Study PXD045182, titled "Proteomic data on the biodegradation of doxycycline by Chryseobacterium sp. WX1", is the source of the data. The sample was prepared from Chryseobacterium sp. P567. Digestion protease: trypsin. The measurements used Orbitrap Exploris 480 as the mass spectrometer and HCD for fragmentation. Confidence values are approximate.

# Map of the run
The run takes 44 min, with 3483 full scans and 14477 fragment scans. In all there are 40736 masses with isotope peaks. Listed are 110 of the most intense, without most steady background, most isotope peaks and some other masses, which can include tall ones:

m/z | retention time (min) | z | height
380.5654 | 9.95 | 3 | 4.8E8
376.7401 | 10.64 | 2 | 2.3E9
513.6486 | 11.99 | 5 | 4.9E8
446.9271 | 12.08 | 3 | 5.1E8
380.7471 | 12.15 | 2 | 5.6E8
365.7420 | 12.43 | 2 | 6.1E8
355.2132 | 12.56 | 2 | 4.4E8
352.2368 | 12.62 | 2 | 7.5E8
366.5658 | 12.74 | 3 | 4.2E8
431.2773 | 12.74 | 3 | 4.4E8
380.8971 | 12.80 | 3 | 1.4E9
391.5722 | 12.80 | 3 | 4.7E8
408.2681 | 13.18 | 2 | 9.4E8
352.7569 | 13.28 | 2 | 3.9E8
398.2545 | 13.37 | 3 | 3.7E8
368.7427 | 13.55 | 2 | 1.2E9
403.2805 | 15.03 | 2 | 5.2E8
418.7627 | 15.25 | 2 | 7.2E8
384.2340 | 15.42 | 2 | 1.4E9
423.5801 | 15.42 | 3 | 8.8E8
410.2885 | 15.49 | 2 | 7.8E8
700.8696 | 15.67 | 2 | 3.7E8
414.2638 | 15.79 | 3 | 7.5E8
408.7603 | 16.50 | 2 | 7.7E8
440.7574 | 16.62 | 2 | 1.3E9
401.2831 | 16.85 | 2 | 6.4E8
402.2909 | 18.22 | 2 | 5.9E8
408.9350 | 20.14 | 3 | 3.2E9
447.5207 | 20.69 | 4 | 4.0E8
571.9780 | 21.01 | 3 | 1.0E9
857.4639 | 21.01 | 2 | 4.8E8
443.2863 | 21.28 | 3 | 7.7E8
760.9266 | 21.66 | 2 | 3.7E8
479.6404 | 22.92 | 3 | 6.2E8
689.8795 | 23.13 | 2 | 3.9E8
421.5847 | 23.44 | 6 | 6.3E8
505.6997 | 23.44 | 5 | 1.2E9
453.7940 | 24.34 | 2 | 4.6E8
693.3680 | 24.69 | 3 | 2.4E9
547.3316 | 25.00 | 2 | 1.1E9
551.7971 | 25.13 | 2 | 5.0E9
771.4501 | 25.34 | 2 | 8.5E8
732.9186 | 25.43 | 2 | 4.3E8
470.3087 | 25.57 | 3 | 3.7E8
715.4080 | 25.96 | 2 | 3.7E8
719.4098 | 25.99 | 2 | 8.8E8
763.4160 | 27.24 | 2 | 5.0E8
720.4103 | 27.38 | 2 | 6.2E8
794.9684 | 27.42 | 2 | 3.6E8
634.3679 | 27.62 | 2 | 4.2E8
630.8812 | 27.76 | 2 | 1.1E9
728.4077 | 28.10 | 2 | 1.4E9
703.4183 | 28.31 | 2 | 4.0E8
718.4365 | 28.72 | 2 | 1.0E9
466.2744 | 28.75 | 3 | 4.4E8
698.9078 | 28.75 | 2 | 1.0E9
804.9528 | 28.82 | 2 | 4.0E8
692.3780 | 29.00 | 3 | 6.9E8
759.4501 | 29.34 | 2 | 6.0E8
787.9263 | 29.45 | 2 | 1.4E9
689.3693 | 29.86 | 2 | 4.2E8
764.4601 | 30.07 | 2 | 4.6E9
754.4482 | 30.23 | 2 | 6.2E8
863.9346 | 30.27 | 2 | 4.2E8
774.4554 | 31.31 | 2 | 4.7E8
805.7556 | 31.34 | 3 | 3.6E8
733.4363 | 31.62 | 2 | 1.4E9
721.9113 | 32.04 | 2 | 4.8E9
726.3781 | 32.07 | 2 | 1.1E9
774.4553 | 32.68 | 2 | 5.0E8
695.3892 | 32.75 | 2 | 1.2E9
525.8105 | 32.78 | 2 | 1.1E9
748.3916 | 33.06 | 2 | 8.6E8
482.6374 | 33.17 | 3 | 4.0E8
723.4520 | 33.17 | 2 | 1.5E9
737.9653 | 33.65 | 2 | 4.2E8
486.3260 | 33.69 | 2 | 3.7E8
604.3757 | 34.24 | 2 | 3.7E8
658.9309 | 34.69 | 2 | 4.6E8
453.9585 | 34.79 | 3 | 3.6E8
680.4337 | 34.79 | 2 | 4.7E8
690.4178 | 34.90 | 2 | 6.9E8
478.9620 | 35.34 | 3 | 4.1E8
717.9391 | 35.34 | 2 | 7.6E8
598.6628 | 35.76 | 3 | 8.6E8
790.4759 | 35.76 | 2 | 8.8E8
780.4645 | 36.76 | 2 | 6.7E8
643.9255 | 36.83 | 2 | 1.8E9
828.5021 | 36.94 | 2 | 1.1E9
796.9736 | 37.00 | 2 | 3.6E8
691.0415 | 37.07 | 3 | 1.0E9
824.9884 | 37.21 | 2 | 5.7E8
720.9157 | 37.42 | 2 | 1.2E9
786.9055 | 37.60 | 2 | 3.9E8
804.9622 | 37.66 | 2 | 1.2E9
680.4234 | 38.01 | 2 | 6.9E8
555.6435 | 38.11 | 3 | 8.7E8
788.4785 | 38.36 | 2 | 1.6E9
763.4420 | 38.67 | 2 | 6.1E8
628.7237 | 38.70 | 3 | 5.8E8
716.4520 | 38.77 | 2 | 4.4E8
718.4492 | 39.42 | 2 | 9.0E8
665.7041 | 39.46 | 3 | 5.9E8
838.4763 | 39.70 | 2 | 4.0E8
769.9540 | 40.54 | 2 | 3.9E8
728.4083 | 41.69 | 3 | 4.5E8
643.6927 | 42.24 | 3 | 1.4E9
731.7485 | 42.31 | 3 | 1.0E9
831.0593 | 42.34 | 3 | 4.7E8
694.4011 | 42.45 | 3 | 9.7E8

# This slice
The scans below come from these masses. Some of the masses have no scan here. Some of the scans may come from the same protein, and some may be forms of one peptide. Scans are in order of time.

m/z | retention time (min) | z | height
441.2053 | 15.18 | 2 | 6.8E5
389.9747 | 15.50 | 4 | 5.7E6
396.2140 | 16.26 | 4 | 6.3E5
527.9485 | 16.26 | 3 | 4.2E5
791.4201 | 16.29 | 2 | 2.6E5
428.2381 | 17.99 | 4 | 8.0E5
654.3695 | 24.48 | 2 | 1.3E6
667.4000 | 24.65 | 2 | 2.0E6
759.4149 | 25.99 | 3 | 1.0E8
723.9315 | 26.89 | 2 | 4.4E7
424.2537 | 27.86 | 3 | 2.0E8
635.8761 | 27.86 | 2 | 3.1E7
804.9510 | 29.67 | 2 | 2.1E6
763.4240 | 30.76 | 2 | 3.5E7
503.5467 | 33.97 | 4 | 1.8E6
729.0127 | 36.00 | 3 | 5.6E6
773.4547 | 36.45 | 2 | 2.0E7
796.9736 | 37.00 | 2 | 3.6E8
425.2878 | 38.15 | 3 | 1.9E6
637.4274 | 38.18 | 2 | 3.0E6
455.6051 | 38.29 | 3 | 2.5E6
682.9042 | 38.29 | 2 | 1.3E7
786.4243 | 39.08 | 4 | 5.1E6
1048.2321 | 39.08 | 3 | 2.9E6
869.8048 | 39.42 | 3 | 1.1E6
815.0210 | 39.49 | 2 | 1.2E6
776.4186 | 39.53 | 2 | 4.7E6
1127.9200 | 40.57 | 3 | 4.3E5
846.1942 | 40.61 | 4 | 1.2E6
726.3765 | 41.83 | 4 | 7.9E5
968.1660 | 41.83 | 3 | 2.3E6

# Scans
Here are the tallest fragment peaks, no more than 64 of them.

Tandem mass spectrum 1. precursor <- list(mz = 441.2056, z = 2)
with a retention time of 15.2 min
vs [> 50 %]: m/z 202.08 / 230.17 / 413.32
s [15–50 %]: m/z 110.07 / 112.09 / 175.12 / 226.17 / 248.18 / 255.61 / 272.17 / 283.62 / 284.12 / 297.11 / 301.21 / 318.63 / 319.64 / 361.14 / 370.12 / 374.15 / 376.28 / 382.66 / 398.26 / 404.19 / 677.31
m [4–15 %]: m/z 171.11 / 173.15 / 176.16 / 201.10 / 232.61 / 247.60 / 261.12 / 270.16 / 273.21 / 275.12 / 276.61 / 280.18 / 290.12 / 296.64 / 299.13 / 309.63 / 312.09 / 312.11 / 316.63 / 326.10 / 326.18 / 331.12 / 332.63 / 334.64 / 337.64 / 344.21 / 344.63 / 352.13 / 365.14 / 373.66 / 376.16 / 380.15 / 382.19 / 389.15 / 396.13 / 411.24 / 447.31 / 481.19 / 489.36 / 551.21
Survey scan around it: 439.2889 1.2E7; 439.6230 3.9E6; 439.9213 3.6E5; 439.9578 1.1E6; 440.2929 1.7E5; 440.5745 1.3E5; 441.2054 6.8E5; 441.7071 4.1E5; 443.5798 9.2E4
Explained peaks: none made
Match: unassigned

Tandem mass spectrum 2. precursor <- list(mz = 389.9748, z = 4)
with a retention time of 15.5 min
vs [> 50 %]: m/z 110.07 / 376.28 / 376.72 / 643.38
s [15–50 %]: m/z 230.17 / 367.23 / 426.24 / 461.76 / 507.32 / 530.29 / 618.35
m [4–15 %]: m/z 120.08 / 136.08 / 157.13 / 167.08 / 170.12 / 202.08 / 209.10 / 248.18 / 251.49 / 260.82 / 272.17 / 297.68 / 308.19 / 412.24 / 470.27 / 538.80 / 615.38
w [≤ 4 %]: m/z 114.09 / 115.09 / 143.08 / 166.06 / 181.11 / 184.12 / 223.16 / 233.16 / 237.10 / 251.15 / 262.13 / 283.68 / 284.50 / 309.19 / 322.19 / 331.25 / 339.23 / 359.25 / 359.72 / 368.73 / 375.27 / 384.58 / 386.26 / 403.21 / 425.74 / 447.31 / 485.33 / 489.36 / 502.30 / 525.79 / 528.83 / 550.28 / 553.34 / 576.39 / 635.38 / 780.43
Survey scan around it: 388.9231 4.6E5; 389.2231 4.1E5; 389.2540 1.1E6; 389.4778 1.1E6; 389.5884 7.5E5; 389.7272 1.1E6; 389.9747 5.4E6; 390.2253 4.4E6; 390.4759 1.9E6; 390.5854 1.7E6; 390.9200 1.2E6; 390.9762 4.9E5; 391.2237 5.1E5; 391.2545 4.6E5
Explained peaks:
- y1, 376.28
- imm H, 110.07
- b3, 643.38
- b5 2+, 426.24
- whole tag, 230.17
- y2, 507.32
- b2, 530.29
- y3-NH3, 618.35
- b6 2+, 461.76
- b1, 367.23
- imm Y, 136.08
- b4 3+, 260.82
- internal-HA, 209.10
- a3, 615.38
- b1 2+, 184.12
- b3 2+, 322.19
- a2, 502.30
- b7 2+, 525.79
- b4, 780.43
- b5 3+, 284.50
- internal-IH-CO, 223.16
- internal-AA, 143.08
- y1-NH3, 359.25
- internal-AA-CO, 115.09
- internal-HA-CO, 181.11
- a1, 339.23
- y3, 635.38
- internal-IH, 251.15
Match: (tmt)-HYIHAAQMK(tmt)
Assignment confidence: low
Alternative assignments: (tmt)-HYLHAAQMK(tmt) - low
Source protein: Amino acid transporter (AOB46_16280, A0A0N0ZWR3, Chryseobacterium indologenes)

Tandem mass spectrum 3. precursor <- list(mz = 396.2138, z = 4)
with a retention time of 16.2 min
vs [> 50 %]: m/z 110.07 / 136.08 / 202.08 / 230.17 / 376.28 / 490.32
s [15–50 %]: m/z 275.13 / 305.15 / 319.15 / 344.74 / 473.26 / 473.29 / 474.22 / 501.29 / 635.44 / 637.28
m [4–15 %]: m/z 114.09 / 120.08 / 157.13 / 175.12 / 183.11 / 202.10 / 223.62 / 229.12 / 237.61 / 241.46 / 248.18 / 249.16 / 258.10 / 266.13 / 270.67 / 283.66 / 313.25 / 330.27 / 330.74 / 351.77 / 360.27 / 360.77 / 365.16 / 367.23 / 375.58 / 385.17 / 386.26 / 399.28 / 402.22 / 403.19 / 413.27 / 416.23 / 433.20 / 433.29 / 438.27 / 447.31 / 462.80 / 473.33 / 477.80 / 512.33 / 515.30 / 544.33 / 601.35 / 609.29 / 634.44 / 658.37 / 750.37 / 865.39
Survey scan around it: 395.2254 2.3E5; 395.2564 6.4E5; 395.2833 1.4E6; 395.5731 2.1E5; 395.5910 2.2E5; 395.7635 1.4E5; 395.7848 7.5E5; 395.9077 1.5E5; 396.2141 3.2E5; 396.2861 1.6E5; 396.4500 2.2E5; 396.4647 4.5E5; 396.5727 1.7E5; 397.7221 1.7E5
Explained peaks:
- y1, 376.28
- whole tag, 230.17
- imm Y, 136.08
- y2, 490.32
- imm H, 110.07
- b5, 637.28
- b4, 474.22
- b2, 275.13
- y2-NH3, 473.29
- b5 2+, 319.15
- b7 2+, 433.20
- b4 2+, 237.61
- b3-H2O, 385.17
- b7, 865.39
- a5, 609.29
- b3, 403.19
- b6, 750.37
- internal-ID, 229.12
- b3 2+, 202.10
- internal-HQ, 266.13
Match: HHQAYIDNLNK(tmt)
Assignment confidence: very high
Source protein: Superoxide dismutase (EU348_17635, A0A411DRE6, Chryseobacterium indologenes)

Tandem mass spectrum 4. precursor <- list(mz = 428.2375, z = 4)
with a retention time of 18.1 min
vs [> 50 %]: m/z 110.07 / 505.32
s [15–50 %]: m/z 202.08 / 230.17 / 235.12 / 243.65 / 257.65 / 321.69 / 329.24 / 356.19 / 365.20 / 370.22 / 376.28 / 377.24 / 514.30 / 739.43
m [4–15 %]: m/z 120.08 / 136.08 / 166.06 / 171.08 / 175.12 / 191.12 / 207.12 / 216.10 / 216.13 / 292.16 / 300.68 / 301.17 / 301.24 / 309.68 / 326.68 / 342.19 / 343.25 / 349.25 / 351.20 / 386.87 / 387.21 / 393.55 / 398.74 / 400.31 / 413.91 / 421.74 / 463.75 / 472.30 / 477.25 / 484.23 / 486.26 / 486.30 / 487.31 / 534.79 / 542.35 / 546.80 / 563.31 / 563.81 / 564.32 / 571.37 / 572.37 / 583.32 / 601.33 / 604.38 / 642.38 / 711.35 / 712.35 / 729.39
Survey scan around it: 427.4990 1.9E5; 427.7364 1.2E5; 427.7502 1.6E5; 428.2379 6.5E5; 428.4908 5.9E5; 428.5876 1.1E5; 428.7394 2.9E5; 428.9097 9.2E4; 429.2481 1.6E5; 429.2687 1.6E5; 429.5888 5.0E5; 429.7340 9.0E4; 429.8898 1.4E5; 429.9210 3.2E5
Explained peaks:
- imm H, 110.07
- y2, 505.32
- whole tag, 230.17
- y1, 376.28
- y3 2+, 321.69
- y4 2+, 370.22
- b1, 377.24
- b4 2+, 365.20
- b4-H2O 2+, 356.19
- internal-PH, 235.12
- b2 2+, 257.65
- b2, 514.30
- y4, 739.43
- b6 2+, 486.26
- imm F, 120.08
- b4-NH3, 712.35
- y3, 642.38
- internal-PH-CO, 207.12
- b5 2+, 421.74
- internal-SQ, 216.10
- y2-H2O, 487.31
- b3, 601.33
- a1, 349.25
- b3-H2O, 583.32
- b4, 729.39
- b7 2+, 534.79
- a2, 486.30
- b3 2+, 301.17
- b6-H2O 2+, 477.25
- b3-H2O 2+, 292.16
- y7-NH3 2+, 546.80
Match: (tmt)-FHSQLEPHEK(tmt)
Assignment confidence: high
Source protein: ribonucleoside-diphosphate reductase (EG352_10485, A0A5R9PML1, Chryseobacterium indologenes)

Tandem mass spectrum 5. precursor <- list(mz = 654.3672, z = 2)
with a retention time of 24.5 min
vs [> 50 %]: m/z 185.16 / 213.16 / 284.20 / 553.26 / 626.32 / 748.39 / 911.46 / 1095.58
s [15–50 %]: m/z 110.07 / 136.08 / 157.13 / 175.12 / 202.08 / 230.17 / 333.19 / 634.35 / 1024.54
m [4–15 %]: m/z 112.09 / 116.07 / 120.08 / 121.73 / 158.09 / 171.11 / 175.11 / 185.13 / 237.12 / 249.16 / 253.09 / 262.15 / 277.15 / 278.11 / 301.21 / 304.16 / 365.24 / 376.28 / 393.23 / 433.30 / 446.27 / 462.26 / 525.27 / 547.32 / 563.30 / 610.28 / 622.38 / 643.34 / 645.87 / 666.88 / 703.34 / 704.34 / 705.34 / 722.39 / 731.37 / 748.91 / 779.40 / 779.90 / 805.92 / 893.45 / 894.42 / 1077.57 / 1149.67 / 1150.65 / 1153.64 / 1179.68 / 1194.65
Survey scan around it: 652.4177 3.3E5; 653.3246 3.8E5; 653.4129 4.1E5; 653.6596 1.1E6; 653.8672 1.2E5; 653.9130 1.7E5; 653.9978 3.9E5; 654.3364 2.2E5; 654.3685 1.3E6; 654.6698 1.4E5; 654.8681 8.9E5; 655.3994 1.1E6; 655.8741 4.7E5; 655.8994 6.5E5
Explained peaks:
- y8, 911.46
- y10, 1095.58
- b2, 213.16
- a2, 185.16
- b3, 284.20
- y7, 748.39
- y9, 1024.54
- imm Y, 136.08
- y1, 175.12
- y6, 634.35
- internal-AI-CO, 157.13
- y3, 333.19
- y8-NH3, 894.42
- y4, 446.27
- y11, 1194.65
- internal-AI, 185.13
- y2, 262.15
- y5, 547.32
- internal-IY-CO, 249.16
- imm R-NH3, 112.09
- y8-H2O, 893.45
- y10-H2O, 1077.57
- internal-VA, 171.11
- internal-IY, 277.15
- internal-YN, 278.11
- y7-NH3, 731.37
- y1-NH3, 158.09
Match: IVAIYNSTIASR
Assignment confidence: very high
Source protein: N-acetyltransferase family protein (EU348_21535, A0A411DTI1, Chryseobacterium indologenes)

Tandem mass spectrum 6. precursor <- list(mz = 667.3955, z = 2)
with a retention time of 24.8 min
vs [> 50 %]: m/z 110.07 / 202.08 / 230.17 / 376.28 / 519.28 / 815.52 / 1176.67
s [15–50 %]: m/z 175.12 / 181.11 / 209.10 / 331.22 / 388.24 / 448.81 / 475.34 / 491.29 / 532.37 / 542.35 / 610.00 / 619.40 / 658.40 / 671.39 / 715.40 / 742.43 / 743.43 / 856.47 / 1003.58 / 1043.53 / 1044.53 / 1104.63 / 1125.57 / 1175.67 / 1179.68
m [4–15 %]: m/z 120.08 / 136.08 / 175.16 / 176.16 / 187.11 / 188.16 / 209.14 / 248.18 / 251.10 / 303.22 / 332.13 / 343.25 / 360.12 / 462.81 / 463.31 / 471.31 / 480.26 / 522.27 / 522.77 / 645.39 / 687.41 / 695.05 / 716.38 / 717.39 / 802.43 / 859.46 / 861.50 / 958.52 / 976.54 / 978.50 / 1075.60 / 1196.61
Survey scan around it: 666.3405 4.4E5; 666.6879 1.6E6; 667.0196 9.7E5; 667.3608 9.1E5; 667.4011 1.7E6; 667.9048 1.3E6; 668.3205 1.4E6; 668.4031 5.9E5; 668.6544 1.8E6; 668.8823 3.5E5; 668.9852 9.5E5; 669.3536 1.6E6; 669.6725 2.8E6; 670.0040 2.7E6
Explained peaks:
- whole tag, 230.17
- y6, 815.52
- y1, 376.28
- b3, 519.28
- a3, 491.29
- y4, 619.40
- b2, 388.24
- y8, 1003.58
- precursor-H2O 2+, 658.40
- y3, 532.37
- y2, 475.34
- b1, 331.22
- b5, 715.40
- b7, 859.46
- b8, 958.52
- a5, 687.41
- a1, 303.22
- b6, 802.43
Match: (tmt)-TGMPVSGVK(tmt)
Assignment confidence: high
Source protein: FAD:protein FMN transferase (EG352_07675, A0AAD0YSX1, Chryseobacterium indologenes)

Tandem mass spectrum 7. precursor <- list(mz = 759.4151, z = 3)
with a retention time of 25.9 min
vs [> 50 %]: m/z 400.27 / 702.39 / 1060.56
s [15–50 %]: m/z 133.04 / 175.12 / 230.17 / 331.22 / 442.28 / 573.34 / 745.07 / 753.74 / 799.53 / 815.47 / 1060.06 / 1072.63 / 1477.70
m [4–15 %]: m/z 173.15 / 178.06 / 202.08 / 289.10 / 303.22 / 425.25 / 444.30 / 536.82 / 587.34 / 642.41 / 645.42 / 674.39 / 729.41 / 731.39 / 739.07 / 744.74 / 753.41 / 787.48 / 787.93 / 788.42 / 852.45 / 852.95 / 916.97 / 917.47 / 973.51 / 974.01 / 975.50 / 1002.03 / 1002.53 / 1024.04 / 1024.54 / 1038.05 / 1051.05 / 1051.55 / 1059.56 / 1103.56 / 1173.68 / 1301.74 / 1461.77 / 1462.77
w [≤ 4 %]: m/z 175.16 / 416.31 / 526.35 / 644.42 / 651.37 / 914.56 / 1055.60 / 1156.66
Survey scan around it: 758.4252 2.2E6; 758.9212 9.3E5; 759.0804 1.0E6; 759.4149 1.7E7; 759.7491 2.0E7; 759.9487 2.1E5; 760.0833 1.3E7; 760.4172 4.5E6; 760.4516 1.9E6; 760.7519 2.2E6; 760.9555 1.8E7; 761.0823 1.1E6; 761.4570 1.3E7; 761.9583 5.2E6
Explained peaks:
- y5 2+, 400.27
- b4, 702.39
- whole tag, 230.17
- y1, 175.12
- b5, 815.47
- precursor-NH3 3+, 753.74
- y5, 799.53
- y4, 442.28
- b3, 573.34
- b1, 331.22
- b11, 1477.70
- imm C(cam), 133.04
- y8, 1072.63
- b2, 444.30
- precursor-H2O 3+, 753.41
- b6, 975.50
- y15 2+ isotope, 974.01
- y9, 1173.68
- y14 2+ isotope, 917.47
- y12 2+ isotope, 788.42
- b14 2+ isotope, 1002.53
- y11 2+, 731.39
- y14 2+, 916.97
- a4, 674.39
- y9 2+, 587.34
- y12 2+, 787.93
- y11 isotope, 1462.77
- y11, 1461.77
- b14 2+, 1002.03
- y15 2+, 973.51
- a1, 303.22
- b7, 1103.56
- y4-NH3, 425.25
- internal-C(cam)Q, 289.10
- y13 2+ isotope, 852.95
- y8 2+, 536.82
- y10, 1301.74
- a5, 787.48
- y13 2+, 852.45
- y10 2+, 651.37
- a2, 416.31
- internal-K(tmt)PA, 526.35
- y6, 914.56
- y9-NH3, 1156.66
- y8-NH3, 1055.60
Match: (tmt)-TIEEIC(cam)QTGTDK(tmt)PAVR
Assignment confidence: very high
Source protein: Superoxide dismutase (EU348_17635, A0A411DRE6, Chryseobacterium indologenes)

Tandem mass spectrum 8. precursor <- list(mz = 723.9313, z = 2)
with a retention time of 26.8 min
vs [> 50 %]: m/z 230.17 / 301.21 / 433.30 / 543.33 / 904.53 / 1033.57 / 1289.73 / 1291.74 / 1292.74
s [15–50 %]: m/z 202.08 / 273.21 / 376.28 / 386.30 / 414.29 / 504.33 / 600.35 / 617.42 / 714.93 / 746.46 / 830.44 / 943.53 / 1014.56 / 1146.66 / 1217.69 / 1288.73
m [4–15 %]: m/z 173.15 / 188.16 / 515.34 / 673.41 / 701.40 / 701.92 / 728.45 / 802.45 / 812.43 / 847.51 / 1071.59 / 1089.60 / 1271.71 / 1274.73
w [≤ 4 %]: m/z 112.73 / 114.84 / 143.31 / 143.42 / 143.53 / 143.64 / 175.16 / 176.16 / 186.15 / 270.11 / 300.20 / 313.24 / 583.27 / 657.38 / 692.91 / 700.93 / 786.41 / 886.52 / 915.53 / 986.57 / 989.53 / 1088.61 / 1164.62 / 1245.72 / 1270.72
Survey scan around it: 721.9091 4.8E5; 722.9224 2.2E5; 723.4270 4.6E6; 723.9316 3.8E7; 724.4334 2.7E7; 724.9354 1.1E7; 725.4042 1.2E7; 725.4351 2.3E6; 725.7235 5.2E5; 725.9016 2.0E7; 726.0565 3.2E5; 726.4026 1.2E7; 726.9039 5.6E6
Explained peaks:
- whole tag, 230.17
- b1, 301.21
- y7, 904.53
- b3, 543.33
- y8, 1033.57
- y2, 433.30
- b2, 414.29
- b6, 830.44
- y3, 504.33
- b7, 943.53
- y9, 1146.66
- y4, 617.42
- precursor-H2O 2+, 714.93
- b8, 1014.56
- a1, 273.21
- y1, 376.28
- a2, 386.30
- y5, 746.46
- b4, 600.35
- y6, 847.51
- b5, 701.40
- a3, 515.34
- b9, 1071.59
- a6, 802.45
- a5, 673.41
- b6-H2O, 812.43
- y5-H2O, 728.45
- a7, 915.53
- y7-H2O, 886.52
- a8, 986.57
Match: (tmt)-AIEGTELAGK(tmt)
Assignment confidence: very high
Source protein: Superoxide dismutase (EU348_17635, A0A411DRE6, Chryseobacterium indologenes)

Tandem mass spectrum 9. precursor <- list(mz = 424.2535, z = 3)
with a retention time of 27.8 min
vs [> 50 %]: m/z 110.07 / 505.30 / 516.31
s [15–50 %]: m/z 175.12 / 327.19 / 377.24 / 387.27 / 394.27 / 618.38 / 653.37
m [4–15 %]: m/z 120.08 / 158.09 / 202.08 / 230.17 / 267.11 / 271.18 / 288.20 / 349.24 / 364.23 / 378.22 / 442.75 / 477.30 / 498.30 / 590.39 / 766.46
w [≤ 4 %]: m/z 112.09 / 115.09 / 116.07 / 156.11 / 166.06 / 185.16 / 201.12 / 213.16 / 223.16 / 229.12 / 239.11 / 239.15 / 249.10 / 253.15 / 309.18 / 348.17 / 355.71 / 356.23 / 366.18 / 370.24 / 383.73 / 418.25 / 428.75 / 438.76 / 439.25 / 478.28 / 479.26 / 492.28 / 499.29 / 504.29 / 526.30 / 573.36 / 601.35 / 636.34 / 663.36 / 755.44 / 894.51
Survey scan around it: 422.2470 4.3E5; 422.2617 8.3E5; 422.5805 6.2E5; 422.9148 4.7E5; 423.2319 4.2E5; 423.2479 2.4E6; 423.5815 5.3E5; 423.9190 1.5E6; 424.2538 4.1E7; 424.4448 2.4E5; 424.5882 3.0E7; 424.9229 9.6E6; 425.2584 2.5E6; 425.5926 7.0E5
Explained peaks:
- imm H, 110.07
- b2, 505.30
- y4, 516.31
- b3, 618.38
- y5, 653.37
- y3, 387.27
- b1, 377.24
- y1, 175.12
- y5 2+, 327.19
- a3, 590.39
- a2, 477.30
- b5 2+, 442.75
- y2-NH3, 271.18
- b4 2+, 378.22
- y4-H2O, 498.30
- whole tag, 230.17
- internal-HE, 267.11
- y2, 288.20
- y1-NH3, 158.09
- y6, 766.46
- a1, 349.24
- imm F, 120.08
- internal-EV, 229.12
- internal-VI-CO, 185.16
- internal-HEV-H2O, 348.17
- precursor-H2O 3+, 418.25
- internal-HE-CO, 239.11
- internal-EV-CO, 201.12
- y7, 894.51
- internal-HEV, 366.18
- b6 2+, 492.28
- b3-NH3, 601.35
- y7-NH3 2+, 439.25
- imm R-NH3, 112.09
- y4-NH3, 499.29
- internal-LHEV, 479.26
- internal-VI, 213.16
- y6 2+, 383.73
- internal-HE-H2O, 249.10
- y5-NH3, 636.34
- b4, 755.44
- y7-H2O 2+, 438.76
- y3-NH3, 370.24
Match: (tmt)-FQLHEVIR
Assignment confidence: very high
Source protein: starch synthase (EU348_14985, A0A411DPX3, Chryseobacterium indologenes)

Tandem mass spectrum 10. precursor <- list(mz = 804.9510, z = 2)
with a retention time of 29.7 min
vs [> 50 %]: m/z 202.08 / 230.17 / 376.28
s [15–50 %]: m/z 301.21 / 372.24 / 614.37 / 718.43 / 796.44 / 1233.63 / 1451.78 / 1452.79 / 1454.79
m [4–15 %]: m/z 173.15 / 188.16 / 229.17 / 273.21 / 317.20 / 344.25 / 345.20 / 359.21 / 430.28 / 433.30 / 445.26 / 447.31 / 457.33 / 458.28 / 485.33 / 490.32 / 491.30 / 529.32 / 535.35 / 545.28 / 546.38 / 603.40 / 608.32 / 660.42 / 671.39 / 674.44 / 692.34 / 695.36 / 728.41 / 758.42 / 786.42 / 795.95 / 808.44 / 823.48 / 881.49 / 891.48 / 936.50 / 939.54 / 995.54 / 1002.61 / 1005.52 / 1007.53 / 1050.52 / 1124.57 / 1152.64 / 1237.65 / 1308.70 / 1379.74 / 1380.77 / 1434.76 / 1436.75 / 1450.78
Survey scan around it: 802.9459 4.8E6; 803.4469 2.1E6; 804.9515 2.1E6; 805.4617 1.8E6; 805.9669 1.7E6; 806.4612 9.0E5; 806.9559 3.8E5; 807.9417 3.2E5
Explained peaks:
- whole tag, 230.17
- y1, 376.28
- b2, 372.24
- precursor-NH3 2+, 796.44
- b1, 301.21
- y5, 718.43
- b10, 1233.63
- b4, 614.37
- b3, 485.33
- y8, 1124.57
- b5, 728.41
- y7, 995.54
- precursor-H2O 2+, 795.95
- a1, 273.21
- y10, 1308.70
- b6, 891.48
- y6, 881.49
- y2, 491.30
- a2, 344.25
- b8, 1005.52
- a3, 457.33
- y9, 1237.65
Match: (tmt)-AAIENYGGLDK(tmt)
Assignment confidence: very high
Source protein: Superoxide dismutase (EU348_17635, A0A411DRE6, Chryseobacterium indologenes)

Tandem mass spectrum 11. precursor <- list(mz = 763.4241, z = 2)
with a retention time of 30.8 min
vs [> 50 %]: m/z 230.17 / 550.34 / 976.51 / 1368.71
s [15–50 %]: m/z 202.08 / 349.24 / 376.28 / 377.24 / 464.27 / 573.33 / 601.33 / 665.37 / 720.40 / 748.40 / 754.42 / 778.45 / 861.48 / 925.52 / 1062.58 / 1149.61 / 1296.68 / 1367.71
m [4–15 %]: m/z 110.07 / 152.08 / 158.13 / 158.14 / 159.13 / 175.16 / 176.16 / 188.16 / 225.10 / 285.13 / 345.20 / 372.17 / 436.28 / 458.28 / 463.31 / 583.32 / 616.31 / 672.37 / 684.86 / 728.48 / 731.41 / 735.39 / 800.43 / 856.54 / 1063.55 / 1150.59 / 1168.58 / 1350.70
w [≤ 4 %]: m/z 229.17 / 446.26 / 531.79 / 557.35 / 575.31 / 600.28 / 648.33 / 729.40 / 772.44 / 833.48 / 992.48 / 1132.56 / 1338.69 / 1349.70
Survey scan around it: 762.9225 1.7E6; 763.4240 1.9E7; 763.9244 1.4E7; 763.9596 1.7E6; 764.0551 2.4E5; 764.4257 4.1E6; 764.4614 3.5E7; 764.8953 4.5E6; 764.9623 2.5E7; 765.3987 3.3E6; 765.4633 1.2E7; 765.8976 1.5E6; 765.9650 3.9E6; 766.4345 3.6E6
Explained peaks:
- whole tag, 230.17
- y3, 550.34
- b6, 976.51
- y6, 925.52
- y5, 778.45
- b3, 601.33
- y4, 665.37
- b1, 377.24
- b2, 464.27
- b4, 748.40
- y8, 1149.61
- y1, 376.28
- a3, 573.33
- y7, 1062.58
- a1, 349.24
- precursor-H2O 2+, 754.42
- b5, 861.48
- a4, 720.40
- y2, 463.31
- internal-SH, 225.10
- a2, 436.28
- internal-SHF, 372.17
- b3-H2O, 583.32
- imm H, 110.07
- internal-HF, 285.13
- a5, 833.48
- y8 2+, 575.31
- b8-H2O, 1132.56
- y4-NH3, 648.33
- y7 2+, 531.79
- b2-H2O, 446.26
Match: (tmt)-FSHFLDSSK(tmt)
Assignment confidence: very high
Source protein: UDP-3-O-acylglucosamine N-acyltransferase (lpxD, A0A411DJJ8, Chryseobacterium indologenes)

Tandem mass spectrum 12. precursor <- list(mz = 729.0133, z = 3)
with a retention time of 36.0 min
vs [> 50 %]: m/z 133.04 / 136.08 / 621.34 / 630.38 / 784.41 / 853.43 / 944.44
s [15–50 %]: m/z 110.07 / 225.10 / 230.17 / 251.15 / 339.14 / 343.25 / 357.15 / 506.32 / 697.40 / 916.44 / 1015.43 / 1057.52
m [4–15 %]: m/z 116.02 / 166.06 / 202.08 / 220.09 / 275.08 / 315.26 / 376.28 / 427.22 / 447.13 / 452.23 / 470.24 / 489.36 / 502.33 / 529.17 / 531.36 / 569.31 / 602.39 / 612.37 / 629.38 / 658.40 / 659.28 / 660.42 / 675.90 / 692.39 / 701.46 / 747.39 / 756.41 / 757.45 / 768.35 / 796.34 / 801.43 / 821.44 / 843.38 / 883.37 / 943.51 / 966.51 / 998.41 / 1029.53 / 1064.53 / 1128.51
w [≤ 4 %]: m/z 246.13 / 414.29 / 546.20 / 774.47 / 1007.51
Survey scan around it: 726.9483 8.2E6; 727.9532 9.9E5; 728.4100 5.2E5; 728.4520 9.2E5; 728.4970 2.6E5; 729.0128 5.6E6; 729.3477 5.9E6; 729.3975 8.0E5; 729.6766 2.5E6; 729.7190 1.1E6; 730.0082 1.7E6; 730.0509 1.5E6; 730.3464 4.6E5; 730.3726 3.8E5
Explained peaks:
- b3, 621.34
- b5, 944.44
- imm Y, 136.08
- b4, 784.41
- imm C(cam), 133.04
- y3, 357.15
- imm H, 110.07
- a5, 916.44
- whole tag, 230.17
- b6, 1057.52
- y9, 1015.43
- b2, 506.32
- y3-H2O, 339.14
- internal-IH, 251.15
- b1, 343.25
- internal-HS, 225.10
- y4, 470.24
- a6, 1029.53
- y2, 220.09
- a1, 315.26
- a4, 756.41
- y10, 1128.51
- y9-NH3, 998.41
- y5, 569.31
- internal-GDNC(cam), 447.13
- internal-NC(cam), 275.08
- y4-H2O, 452.23
- y7, 843.38
Match: (tmt)-IYDYC(cam)IIGDNC(cam)VIHSN
Assignment confidence: very high
Source protein: UDP-3-O-acylglucosamine N-acyltransferase (lpxD, A0A411DJJ8, Chryseobacterium indologenes)

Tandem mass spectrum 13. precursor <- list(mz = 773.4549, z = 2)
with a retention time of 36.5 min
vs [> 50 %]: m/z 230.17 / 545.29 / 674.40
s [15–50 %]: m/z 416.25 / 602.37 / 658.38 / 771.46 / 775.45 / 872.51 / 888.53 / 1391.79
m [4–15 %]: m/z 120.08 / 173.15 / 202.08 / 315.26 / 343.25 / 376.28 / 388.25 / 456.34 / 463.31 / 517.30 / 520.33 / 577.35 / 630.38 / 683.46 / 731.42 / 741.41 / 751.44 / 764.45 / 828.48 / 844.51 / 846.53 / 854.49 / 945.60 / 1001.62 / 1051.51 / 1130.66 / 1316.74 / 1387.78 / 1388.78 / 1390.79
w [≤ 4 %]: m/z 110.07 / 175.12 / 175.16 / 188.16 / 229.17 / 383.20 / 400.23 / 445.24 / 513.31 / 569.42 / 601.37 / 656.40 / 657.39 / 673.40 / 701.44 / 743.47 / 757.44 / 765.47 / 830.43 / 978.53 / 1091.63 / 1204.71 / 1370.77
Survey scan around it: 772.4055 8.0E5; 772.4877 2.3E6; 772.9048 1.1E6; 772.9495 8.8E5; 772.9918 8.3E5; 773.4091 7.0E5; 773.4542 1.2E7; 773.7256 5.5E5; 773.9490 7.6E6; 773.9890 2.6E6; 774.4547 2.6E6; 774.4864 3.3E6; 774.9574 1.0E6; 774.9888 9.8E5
Explained peaks:
- y5, 674.40
- whole tag, 230.17
- b2, 545.29
- b4, 771.46
- b3, 658.38
- b5, 872.51
- y6, 775.45
- y7, 888.53
- b1, 416.25
- y8, 1001.62
- y1, 376.28
- y9, 1130.66
- a3, 630.38
- y4, 577.35
- a1, 388.25
- a2, 517.30
- precursor-H2O 2+, 764.45
- b5-H2O, 854.49
- a5, 844.51
- y3, 520.33
- y2, 463.31
- a4, 743.47
- y6-H2O, 757.44
- y5-H2O, 656.40
Match: (tmt)-WEILTPGGSK(tmt)
Assignment confidence: very high
Source protein: Superoxide dismutase (EU348_17635, A0A411DRE6, Chryseobacterium indologenes)

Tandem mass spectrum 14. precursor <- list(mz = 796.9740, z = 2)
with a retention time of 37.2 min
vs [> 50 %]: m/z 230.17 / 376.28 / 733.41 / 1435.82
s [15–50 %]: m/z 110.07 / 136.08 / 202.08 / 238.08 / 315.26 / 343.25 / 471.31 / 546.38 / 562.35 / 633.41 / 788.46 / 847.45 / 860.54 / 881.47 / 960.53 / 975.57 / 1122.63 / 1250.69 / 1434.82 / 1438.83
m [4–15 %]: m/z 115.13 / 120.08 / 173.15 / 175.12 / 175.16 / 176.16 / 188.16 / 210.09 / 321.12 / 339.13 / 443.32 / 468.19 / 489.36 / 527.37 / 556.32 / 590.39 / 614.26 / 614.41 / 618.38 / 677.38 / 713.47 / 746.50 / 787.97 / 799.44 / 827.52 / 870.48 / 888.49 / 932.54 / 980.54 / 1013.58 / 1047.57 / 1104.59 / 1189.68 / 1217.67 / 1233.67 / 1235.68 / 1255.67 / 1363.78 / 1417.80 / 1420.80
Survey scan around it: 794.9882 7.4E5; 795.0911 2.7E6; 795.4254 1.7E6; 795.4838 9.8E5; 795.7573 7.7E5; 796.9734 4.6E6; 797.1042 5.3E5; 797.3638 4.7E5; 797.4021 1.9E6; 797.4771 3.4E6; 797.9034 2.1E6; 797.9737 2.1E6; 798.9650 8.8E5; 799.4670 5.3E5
Explained peaks:
- whole tag, 230.17
- y1, 376.28
- b4, 733.41
- b1, 343.25
- y4, 633.41
- b2, 471.31
- y6, 860.54
- b5, 847.45
- y3, 546.38
- a1, 315.26
- y8, 1122.63
- y9, 1250.69
- precursor-NH3 2+, 788.46
- b6, 960.53
- y7, 975.57
- b9, 1217.67
- y5, 746.50
- b8, 1104.59
- a6, 932.54
- b7, 1047.57
- b3, 618.38
- y2, 489.36
- precursor-H2O 2+, 787.97
- imm F, 120.08
- y9-NH3, 1233.67
- a3, 590.39
- a9, 1189.68
- a2, 443.32
Match: (tmt)-LQFDNISGLK(tmt)
Assignment confidence: very high
Source protein: starch synthase (EU348_14985, A0A411DPX3, Chryseobacterium indologenes)

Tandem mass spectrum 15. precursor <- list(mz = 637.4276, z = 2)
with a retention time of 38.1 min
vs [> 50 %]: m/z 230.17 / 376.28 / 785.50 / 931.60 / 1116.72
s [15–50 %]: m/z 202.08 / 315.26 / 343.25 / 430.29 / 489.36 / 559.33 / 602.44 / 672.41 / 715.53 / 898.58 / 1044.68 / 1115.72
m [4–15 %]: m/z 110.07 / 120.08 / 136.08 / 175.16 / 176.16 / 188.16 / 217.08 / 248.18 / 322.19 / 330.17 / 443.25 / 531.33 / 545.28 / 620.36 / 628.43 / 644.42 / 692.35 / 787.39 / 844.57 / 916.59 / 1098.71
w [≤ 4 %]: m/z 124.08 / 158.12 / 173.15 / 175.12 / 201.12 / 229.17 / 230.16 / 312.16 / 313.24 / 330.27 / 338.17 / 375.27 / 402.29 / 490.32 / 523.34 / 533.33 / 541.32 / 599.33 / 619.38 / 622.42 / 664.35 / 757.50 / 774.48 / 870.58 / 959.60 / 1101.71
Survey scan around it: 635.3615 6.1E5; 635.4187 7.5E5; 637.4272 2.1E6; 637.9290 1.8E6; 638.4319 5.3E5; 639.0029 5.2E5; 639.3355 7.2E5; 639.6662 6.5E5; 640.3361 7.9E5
Explained peaks:
- whole tag, 230.17
- y1, 376.28
- b5, 785.50
- y6, 931.60
- b3, 559.33
- b4, 672.41
- y3, 602.44
- b1, 343.25
- b6, 898.58
- y2, 489.36
- a1, 315.26
- y4, 715.53
- b2, 430.29
- precursor-H2O 2+, 628.43
- a3, 531.33
- y5, 844.57
- a4, 644.42
- internal-SEI, 330.17
- internal-SEIL, 443.25
- internal-SE, 217.08
- a5, 757.50
- a6, 870.58
- a2, 402.29
- b3-H2O, 541.32
- internal-SEI-H2O, 312.16
Match: (tmt)-LSEILIK(tmt)
Assignment confidence: very high
Source protein: a variant or close relative of Amino acid transporter (AOB46_16280, A0A0N0ZWR3, Chryseobacterium indologenes)

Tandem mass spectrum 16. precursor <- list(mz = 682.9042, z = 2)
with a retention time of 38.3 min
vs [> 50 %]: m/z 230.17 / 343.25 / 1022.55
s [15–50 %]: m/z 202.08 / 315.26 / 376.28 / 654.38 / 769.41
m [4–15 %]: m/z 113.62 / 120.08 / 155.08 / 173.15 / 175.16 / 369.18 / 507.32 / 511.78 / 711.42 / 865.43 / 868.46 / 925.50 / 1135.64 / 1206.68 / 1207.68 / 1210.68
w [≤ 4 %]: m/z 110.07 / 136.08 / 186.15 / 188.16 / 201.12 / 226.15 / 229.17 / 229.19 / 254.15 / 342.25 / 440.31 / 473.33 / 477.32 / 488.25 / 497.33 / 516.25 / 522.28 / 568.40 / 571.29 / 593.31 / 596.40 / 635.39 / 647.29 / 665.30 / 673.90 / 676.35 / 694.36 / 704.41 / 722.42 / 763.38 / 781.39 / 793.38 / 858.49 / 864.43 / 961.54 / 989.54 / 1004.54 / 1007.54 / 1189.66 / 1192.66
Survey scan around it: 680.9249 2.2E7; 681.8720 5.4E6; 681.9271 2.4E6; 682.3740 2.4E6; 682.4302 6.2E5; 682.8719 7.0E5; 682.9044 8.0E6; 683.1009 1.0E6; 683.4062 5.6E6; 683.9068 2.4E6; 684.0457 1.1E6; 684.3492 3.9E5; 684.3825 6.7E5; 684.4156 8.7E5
Explained peaks:
- whole tag, 230.17
- y7, 1022.55
- b1, 343.25
- a1, 315.26
- y3, 654.38
- y1, 376.28
- y4, 769.41
- b5, 711.42
- y2, 507.32
- y6, 925.50
- y7 2+, 511.78
- internal-PGVD, 369.18
- internal-PG, 155.08
- imm F, 120.08
- y7-H2O, 1004.54
- b6, 858.49
- b4, 596.40
- internal-PGVDF, 516.25
- internal-PGV, 254.15
- b3, 497.33
- a4, 568.40
- b7, 989.54
- internal-PGVDFM, 647.29
- b2, 440.31
- precursor-H2O 2+, 673.90
- a7, 961.54
Match: (tmt)-LPGVDFMK(tmt)
Assignment confidence: very high
Source protein: Cell surface protein (EU348_12565, A0A411DNN1, Chryseobacterium indologenes)

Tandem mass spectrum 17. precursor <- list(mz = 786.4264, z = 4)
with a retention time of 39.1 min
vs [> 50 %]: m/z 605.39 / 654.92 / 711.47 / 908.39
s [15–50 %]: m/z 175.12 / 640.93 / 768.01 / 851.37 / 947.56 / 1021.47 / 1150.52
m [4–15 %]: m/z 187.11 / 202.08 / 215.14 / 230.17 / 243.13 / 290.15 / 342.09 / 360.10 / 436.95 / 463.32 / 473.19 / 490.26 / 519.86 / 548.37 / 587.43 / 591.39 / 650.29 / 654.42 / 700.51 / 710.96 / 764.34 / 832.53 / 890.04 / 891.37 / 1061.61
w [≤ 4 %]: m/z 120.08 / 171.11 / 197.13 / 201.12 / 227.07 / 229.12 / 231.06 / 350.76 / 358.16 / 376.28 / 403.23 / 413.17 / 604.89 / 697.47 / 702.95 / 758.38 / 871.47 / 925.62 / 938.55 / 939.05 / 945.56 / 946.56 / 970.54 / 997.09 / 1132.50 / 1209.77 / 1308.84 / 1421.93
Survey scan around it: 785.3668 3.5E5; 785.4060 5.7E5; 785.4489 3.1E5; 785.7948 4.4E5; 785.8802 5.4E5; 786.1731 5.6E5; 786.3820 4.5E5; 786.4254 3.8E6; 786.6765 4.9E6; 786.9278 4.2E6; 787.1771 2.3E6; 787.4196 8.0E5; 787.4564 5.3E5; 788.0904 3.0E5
Explained peaks:
- b8 2+, 654.92
- b9 2+, 711.47
- y8, 908.39
- b7 2+, 605.39
- b13 2+, 947.56
- b10 2+, 768.01
- y9, 1021.47
- y1, 175.12
- y10, 1150.52
- y7, 851.37
- b2, 700.51
- b11 2+, 832.53
- y6, 764.34
- internal-IE, 243.13
- b4 2+, 463.32
- internal-IEDD, 473.19
- whole tag, 230.17
- b12 2+, 890.04
- y4, 490.26
- internal-EDD-H2O, 342.09
- y5, 650.29
- y2, 290.15
- internal-IE-CO, 215.14
- b6 2+, 548.37
- internal-EDD, 360.10
- b5 2+, 519.86
- b1, 587.43
- b15 2+, 1061.61
- y8-NH3, 891.37
- b14 2+, 997.09
- internal-VE, 229.12
- y10-H2O, 1132.50
- b8, 1308.84
- b13-NH3 2+, 939.05
- b9-NH3 2+, 702.95
- internal-IED, 358.16
- b2 2+, 350.76
- internal-SI, 201.12
- y3, 403.23
- b7, 1209.77
- b9, 1421.93
- b4, 925.62
- internal-LG, 171.11
- internal-DD, 231.06
- b13-H2O 2+, 938.55
Match: (tmt)-K(tmt)IPQLGNVIIEDDVEIGSNC(cam)SIDR
Assignment confidence: very high
Source protein: UDP-3-O-acylglucosamine N-acyltransferase (lpxD, A0A411DJJ8, Chryseobacterium indologenes)

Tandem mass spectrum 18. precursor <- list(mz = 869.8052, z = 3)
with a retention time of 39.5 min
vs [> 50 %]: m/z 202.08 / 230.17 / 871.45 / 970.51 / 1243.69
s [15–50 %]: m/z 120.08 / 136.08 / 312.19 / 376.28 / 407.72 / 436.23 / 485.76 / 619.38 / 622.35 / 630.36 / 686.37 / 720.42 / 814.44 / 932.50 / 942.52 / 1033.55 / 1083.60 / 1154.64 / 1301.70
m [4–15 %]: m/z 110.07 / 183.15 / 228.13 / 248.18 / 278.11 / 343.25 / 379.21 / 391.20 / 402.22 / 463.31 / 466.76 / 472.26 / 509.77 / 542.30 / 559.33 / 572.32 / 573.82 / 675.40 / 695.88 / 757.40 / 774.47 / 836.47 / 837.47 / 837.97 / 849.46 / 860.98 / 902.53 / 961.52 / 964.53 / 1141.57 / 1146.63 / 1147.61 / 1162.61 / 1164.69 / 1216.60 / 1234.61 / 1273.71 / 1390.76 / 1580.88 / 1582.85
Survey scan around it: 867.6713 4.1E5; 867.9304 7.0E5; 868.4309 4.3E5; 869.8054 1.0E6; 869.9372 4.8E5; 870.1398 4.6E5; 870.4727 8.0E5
Explained peaks:
- b9, 970.51
- b8, 871.45
- whole tag, 230.17
- imm F, 120.08
- y1, 376.28
- b11, 1154.64
- b10, 1083.60
- b12, 1301.70
- a9, 942.52
- b5, 686.37
- b6, 757.40
- y6, 964.53
- b4, 572.32
- b2, 402.22
- a12, 1273.71
Match: (tmt)-GDLGNAGGVIAFPLMTETAWK(tmt) via the M+1 peak
Assignment confidence: high

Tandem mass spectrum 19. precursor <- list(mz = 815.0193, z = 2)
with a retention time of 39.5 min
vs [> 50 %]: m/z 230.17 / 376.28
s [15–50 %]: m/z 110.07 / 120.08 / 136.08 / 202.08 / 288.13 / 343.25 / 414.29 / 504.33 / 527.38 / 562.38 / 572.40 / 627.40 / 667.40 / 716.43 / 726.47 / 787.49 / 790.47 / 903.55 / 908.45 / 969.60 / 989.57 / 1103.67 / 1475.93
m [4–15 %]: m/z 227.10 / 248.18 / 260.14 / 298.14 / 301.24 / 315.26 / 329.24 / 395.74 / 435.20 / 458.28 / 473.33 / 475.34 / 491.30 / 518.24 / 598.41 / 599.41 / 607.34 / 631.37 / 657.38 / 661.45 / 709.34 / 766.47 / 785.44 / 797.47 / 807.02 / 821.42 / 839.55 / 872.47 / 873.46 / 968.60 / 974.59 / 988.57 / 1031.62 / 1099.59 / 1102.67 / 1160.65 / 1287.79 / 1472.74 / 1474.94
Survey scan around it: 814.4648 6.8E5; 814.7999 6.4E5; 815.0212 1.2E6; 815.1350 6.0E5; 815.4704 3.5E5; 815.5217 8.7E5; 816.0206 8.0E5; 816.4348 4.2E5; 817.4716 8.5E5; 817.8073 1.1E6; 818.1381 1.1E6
Explained peaks:
- whole tag, 230.17
- y1, 376.28
- b1, 343.25
- b2, 414.29
- b3, 527.38
- y3, 562.38
- b5, 726.47
- a1, 315.26
- b4, 598.41
- y2, 475.34
- y7, 1031.62
- y8, 1102.67
- y4, 661.45
- b6, 839.55
- b7, 968.60
Match: (tmt)-LAIAQIEVSVK(tmt)
Assignment confidence: very high
Source protein: ribonucleoside-diphosphate reductase (EG352_10485, A0A5R9PML1, Chryseobacterium indologenes)

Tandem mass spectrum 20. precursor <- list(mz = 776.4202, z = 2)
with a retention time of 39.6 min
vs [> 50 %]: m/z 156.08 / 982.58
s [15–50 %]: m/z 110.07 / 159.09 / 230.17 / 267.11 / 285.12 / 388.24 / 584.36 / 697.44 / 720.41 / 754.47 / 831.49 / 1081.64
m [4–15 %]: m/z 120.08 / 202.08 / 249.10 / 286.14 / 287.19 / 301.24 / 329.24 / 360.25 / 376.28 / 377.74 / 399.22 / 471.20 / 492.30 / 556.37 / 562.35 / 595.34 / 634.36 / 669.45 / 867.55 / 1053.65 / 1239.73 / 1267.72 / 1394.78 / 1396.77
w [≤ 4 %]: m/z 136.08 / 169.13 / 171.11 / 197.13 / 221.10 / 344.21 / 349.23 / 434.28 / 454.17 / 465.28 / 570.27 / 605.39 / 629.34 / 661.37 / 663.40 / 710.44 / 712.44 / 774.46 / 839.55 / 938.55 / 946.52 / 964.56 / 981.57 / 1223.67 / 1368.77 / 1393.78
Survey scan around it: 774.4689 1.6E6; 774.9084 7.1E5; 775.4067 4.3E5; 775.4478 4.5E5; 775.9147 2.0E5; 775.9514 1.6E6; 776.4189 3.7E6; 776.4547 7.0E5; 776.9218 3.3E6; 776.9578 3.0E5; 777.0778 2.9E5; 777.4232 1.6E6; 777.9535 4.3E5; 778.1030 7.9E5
Explained peaks:
- y1, 156.08
- b8, 982.58
- imm H, 110.07
- b4, 584.36
- imm W, 159.09
- b9, 1081.64
- whole tag, 230.17
- b6, 754.47
- y2-H2O, 267.11
- b5, 697.44
- b2, 388.24
- y2, 285.12
- b11, 1396.77
- y3, 471.20
- b7, 867.55
- b10, 1267.72
- a4, 556.37
- internal-LGLD, 399.22
- internal-GLD, 286.14
- a2, 360.25
- a10, 1239.73
- a5, 669.45
- a9, 1053.65
- b1, 287.19
- internal-PVLGLD, 595.34
- y4, 570.27
- a7, 839.55
- internal-LG, 171.11
- b8-H2O, 964.56
- internal-PV, 197.13
- internal-PV-CO, 169.13
- a11, 1368.77
Match: (tmt)-GTPVLGLDVWEH
Assignment confidence: very high
Source protein: Superoxide dismutase (EU348_17635, A0A411DRE6, Chryseobacterium indologenes)

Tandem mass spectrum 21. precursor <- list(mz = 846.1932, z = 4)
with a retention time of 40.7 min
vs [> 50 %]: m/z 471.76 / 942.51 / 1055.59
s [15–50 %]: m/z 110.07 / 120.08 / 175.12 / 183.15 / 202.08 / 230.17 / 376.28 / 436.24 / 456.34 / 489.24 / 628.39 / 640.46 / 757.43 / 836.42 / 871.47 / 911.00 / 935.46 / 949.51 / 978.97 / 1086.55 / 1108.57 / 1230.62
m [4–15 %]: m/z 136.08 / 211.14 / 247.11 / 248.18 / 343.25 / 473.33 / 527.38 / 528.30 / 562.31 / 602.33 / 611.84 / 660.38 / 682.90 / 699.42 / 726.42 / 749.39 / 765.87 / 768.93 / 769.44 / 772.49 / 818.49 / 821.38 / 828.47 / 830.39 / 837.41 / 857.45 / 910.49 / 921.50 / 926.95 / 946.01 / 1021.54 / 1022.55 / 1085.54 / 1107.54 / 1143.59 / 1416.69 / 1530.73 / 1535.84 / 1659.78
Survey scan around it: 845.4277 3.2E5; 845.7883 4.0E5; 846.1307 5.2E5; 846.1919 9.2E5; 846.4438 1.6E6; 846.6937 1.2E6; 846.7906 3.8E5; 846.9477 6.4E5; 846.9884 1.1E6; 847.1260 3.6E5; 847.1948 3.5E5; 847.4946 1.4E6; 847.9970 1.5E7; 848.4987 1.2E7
Explained peaks:
- b7, 942.51
- b8, 1055.59
- b6, 871.47
- whole tag, 230.17
- b5, 757.43
- imm H, 110.07
- y17 2+, 935.46
- imm F, 120.08
- y7, 836.42
- b4, 628.39
- y4, 489.24
- y18 2+, 978.97
- y1, 175.12
- y11, 1230.62
- b2, 456.34
- y8, 949.51
- internal-PI-CO, 183.15
- y14, 1530.73
- y5, 602.33
- y13, 1416.69
- internal-PI, 211.14
- y6, 749.39
- y17-NH3 2+, 926.95
- y10, 1143.59
- b1, 343.25
- y15 2+, 830.39
- y14 2+, 765.87
- y21 2+, 1107.54
- y15-H2O 2+, 821.38
- y15, 1659.78
Match: (tmt)-IIGDENALITGVSPIENGESGHLSFIAQDR
Assignment confidence: very high
Source protein: UDP-3-O-acylglucosamine N-acyltransferase (lpxD, A0A411DJJ8, Chryseobacterium indologenes)

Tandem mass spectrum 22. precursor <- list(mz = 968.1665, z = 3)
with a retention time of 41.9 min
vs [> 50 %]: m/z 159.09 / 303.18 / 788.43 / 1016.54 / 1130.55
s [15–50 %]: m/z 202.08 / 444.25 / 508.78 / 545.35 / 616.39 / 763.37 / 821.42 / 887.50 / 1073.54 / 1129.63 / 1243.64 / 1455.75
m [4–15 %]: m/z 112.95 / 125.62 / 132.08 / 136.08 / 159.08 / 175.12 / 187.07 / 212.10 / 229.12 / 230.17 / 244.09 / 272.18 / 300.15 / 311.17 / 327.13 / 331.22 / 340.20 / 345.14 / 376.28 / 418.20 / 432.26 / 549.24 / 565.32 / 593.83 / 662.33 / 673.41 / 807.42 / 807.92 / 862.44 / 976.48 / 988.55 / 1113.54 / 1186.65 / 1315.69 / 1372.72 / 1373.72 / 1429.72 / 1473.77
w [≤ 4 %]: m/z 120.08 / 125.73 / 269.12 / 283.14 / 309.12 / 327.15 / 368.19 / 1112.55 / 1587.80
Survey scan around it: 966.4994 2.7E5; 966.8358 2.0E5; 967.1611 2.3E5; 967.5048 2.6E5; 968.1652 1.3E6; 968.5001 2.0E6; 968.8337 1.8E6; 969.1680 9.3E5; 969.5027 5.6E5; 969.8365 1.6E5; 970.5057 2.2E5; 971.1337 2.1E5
Explained peaks:
- y11, 1130.55
- b8, 1016.54
- imm W, 159.09
- b6, 788.43
- y3, 303.18
- y12, 1243.64
- y10, 1073.54
- b7, 887.50
- b9, 1129.63
- y7, 763.37
- b3, 545.35
- b13-H2O, 1455.75
- b4, 616.39
- y5, 549.24
- whole tag, 230.17
- y1, 175.12
- internal-AGD, 244.09
- y13, 1429.72
- b10, 1186.65
- internal-GE, 187.07
- y6, 662.33
- b11, 1315.69
- internal-PN, 212.10
- y8, 862.44
- b13, 1473.77
- b2, 432.26
- b5, 673.41
- y4, 418.20
- internal-GT, 159.08
- b12 isotope, 1373.72
- y9, 976.48
- b12, 1372.72
- a8, 988.55
- y11-NH3, 1113.54
- internal-EIG, 300.15
- internal-GEGT, 345.14
- b1, 331.22
- internal-VE, 229.12
- internal-PNV, 311.17
- internal-GPNV, 368.19
- y15, 1587.80
- y11-H2O, 1112.55
- internal-GPN, 269.12
Match: (tmt)-TTIAGDVEIGEGTWIGPNVTIMDGAR
Assignment confidence: very high
Source protein: Acyl-ACP--UDP-N-acetylglucosamine O-acyltransferase (EG352_10240, A0A1Z3W3Q0, Chryseobacterium indologenes)

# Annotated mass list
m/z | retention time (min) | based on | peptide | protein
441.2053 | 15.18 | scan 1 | no label | -
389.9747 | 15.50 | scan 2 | (tmt)-HYIHAAQMK(tmt) (I or L uncertain) | Amino acid transporter (A0A0N0ZWR3)
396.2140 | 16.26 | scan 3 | HHQAYIDNLNK(tmt) | Superoxide dismutase (A0A411DRE6)
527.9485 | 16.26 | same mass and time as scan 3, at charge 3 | HHQAYIDNLNK(tmt) | Superoxide dismutase (A0A411DRE6)
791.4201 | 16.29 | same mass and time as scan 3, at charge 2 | HHQAYIDNLNK(tmt) | Superoxide dismutase (A0A411DRE6)
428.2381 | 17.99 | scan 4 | (tmt)-FHSQLEPHEK(tmt) | ribonucleoside-diphosphate reductase (A0A5R9PML1)
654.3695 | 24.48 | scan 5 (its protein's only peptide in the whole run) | IVAIYNSTIASR | N-acetyltransferase family protein (A0A411DTI1) (rests on one peptide)
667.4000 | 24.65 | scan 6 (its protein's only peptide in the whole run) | (tmt)-TGMPVSGVK(tmt) | FAD:protein FMN transferase (A0AAD0YSX1) (rests on one peptide)
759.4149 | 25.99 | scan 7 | (tmt)-TIEEIC(cam)QTGTDK(tmt)PAVR | Superoxide dismutase (A0A411DRE6)
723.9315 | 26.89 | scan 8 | (tmt)-AIEGTELAGK(tmt) | Superoxide dismutase (A0A411DRE6)
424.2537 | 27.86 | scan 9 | (tmt)-FQLHEVIR | starch synthase (A0A411DPX3)
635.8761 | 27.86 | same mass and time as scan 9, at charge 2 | (tmt)-FQLHEVIR | starch synthase (A0A411DPX3)
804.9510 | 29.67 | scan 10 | (tmt)-AAIENYGGLDK(tmt) | Superoxide dismutase (A0A411DRE6)
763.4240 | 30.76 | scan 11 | (tmt)-FSHFLDSSK(tmt) | lpxD
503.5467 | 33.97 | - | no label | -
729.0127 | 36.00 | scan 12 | (tmt)-IYDYC(cam)IIGDNC(cam)VIHSN | lpxD
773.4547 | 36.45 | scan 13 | (tmt)-WEILTPGGSK(tmt) | Superoxide dismutase (A0A411DRE6)
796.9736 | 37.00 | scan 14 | (tmt)-LQFDNISGLK(tmt) | starch synthase (A0A411DPX3)
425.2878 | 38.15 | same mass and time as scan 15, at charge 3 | (tmt)-LSEILIK(tmt) | a variant or close relative of Amino acid transporter (A0A0N0ZWR3)
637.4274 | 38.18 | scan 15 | (tmt)-LSEILIK(tmt) | a variant or close relative of Amino acid transporter (A0A0N0ZWR3)
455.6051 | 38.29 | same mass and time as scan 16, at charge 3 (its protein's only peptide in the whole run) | (tmt)-LPGVDFMK(tmt) | Cell surface protein (A0A411DNN1) (rests on one peptide)
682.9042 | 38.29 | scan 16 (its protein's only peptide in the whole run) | (tmt)-LPGVDFMK(tmt) | Cell surface protein (A0A411DNN1) (rests on one peptide)
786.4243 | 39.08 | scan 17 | (tmt)-K(tmt)IPQLGNVIIEDDVEIGSNC(cam)SIDR | lpxD
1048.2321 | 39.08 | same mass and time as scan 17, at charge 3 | (tmt)-K(tmt)IPQLGNVIIEDDVEIGSNC(cam)SIDR | lpxD
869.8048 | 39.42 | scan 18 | (tmt)-GDLGNAGGVIAFPLMTETAWK(tmt) via the M+1 peak | -
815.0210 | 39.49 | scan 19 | (tmt)-LAIAQIEVSVK(tmt) | ribonucleoside-diphosphate reductase (A0A5R9PML1)
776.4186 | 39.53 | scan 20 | (tmt)-GTPVLGLDVWEH | Superoxide dismutase (A0A411DRE6)
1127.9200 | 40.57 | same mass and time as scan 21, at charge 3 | (tmt)-IIGDENALITGVSPIENGESGHLSFIAQDR | lpxD
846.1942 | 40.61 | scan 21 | (tmt)-IIGDENALITGVSPIENGESGHLSFIAQDR | lpxD
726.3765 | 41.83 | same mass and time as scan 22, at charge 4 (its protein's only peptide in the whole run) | (tmt)-TTIAGDVEIGEGTWIGPNVTIMDGAR | Acyl-ACP--UDP-N-acetylglucosamine O-acyltransferase (A0A1Z3W3Q0) (rests on one peptide)
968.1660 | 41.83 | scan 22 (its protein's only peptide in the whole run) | (tmt)-TTIAGDVEIGEGTWIGPNVTIMDGAR | Acyl-ACP--UDP-N-acetylglucosamine O-acyltransferase (A0A1Z3W3Q0) (rests on one peptide)

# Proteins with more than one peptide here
- Scans 2 and 15: 2 peptides of Amino acid transporter (AOB46_16280, A0A0N0ZWR3, Chryseobacterium indologenes) or of its close relatives.
- Scans 3, 7, 8, 10, 13 and 20: 6 peptides of Superoxide dismutase (EU348_17635, A0A411DRE6, Chryseobacterium indologenes). These scans cover residues 31-67, 80-89, 97-107 and 155-166 of its 198 residues.
- Scans 4 and 19: 2 peptides of ribonucleoside-diphosphate reductase (EG352_10485, A0A5R9PML1, Chryseobacterium indologenes). These scans cover residues 44-53 and 61-71 of its 324 residues.
- Scans 9 and 14: 2 peptides of starch synthase (EU348_14985, A0A411DPX3, Chryseobacterium indologenes). These scans cover residues 55-62 and 191-200 of its 256 residues.
- Scans 11, 12, 17 and 21: 4 peptides of UDP-3-O-acylglucosamine N-acyltransferase (lpxD, A0A411DJJ8, Chryseobacterium indologenes). These scans cover residues 16-54, 161-176 and 195-218 of its 343 residues.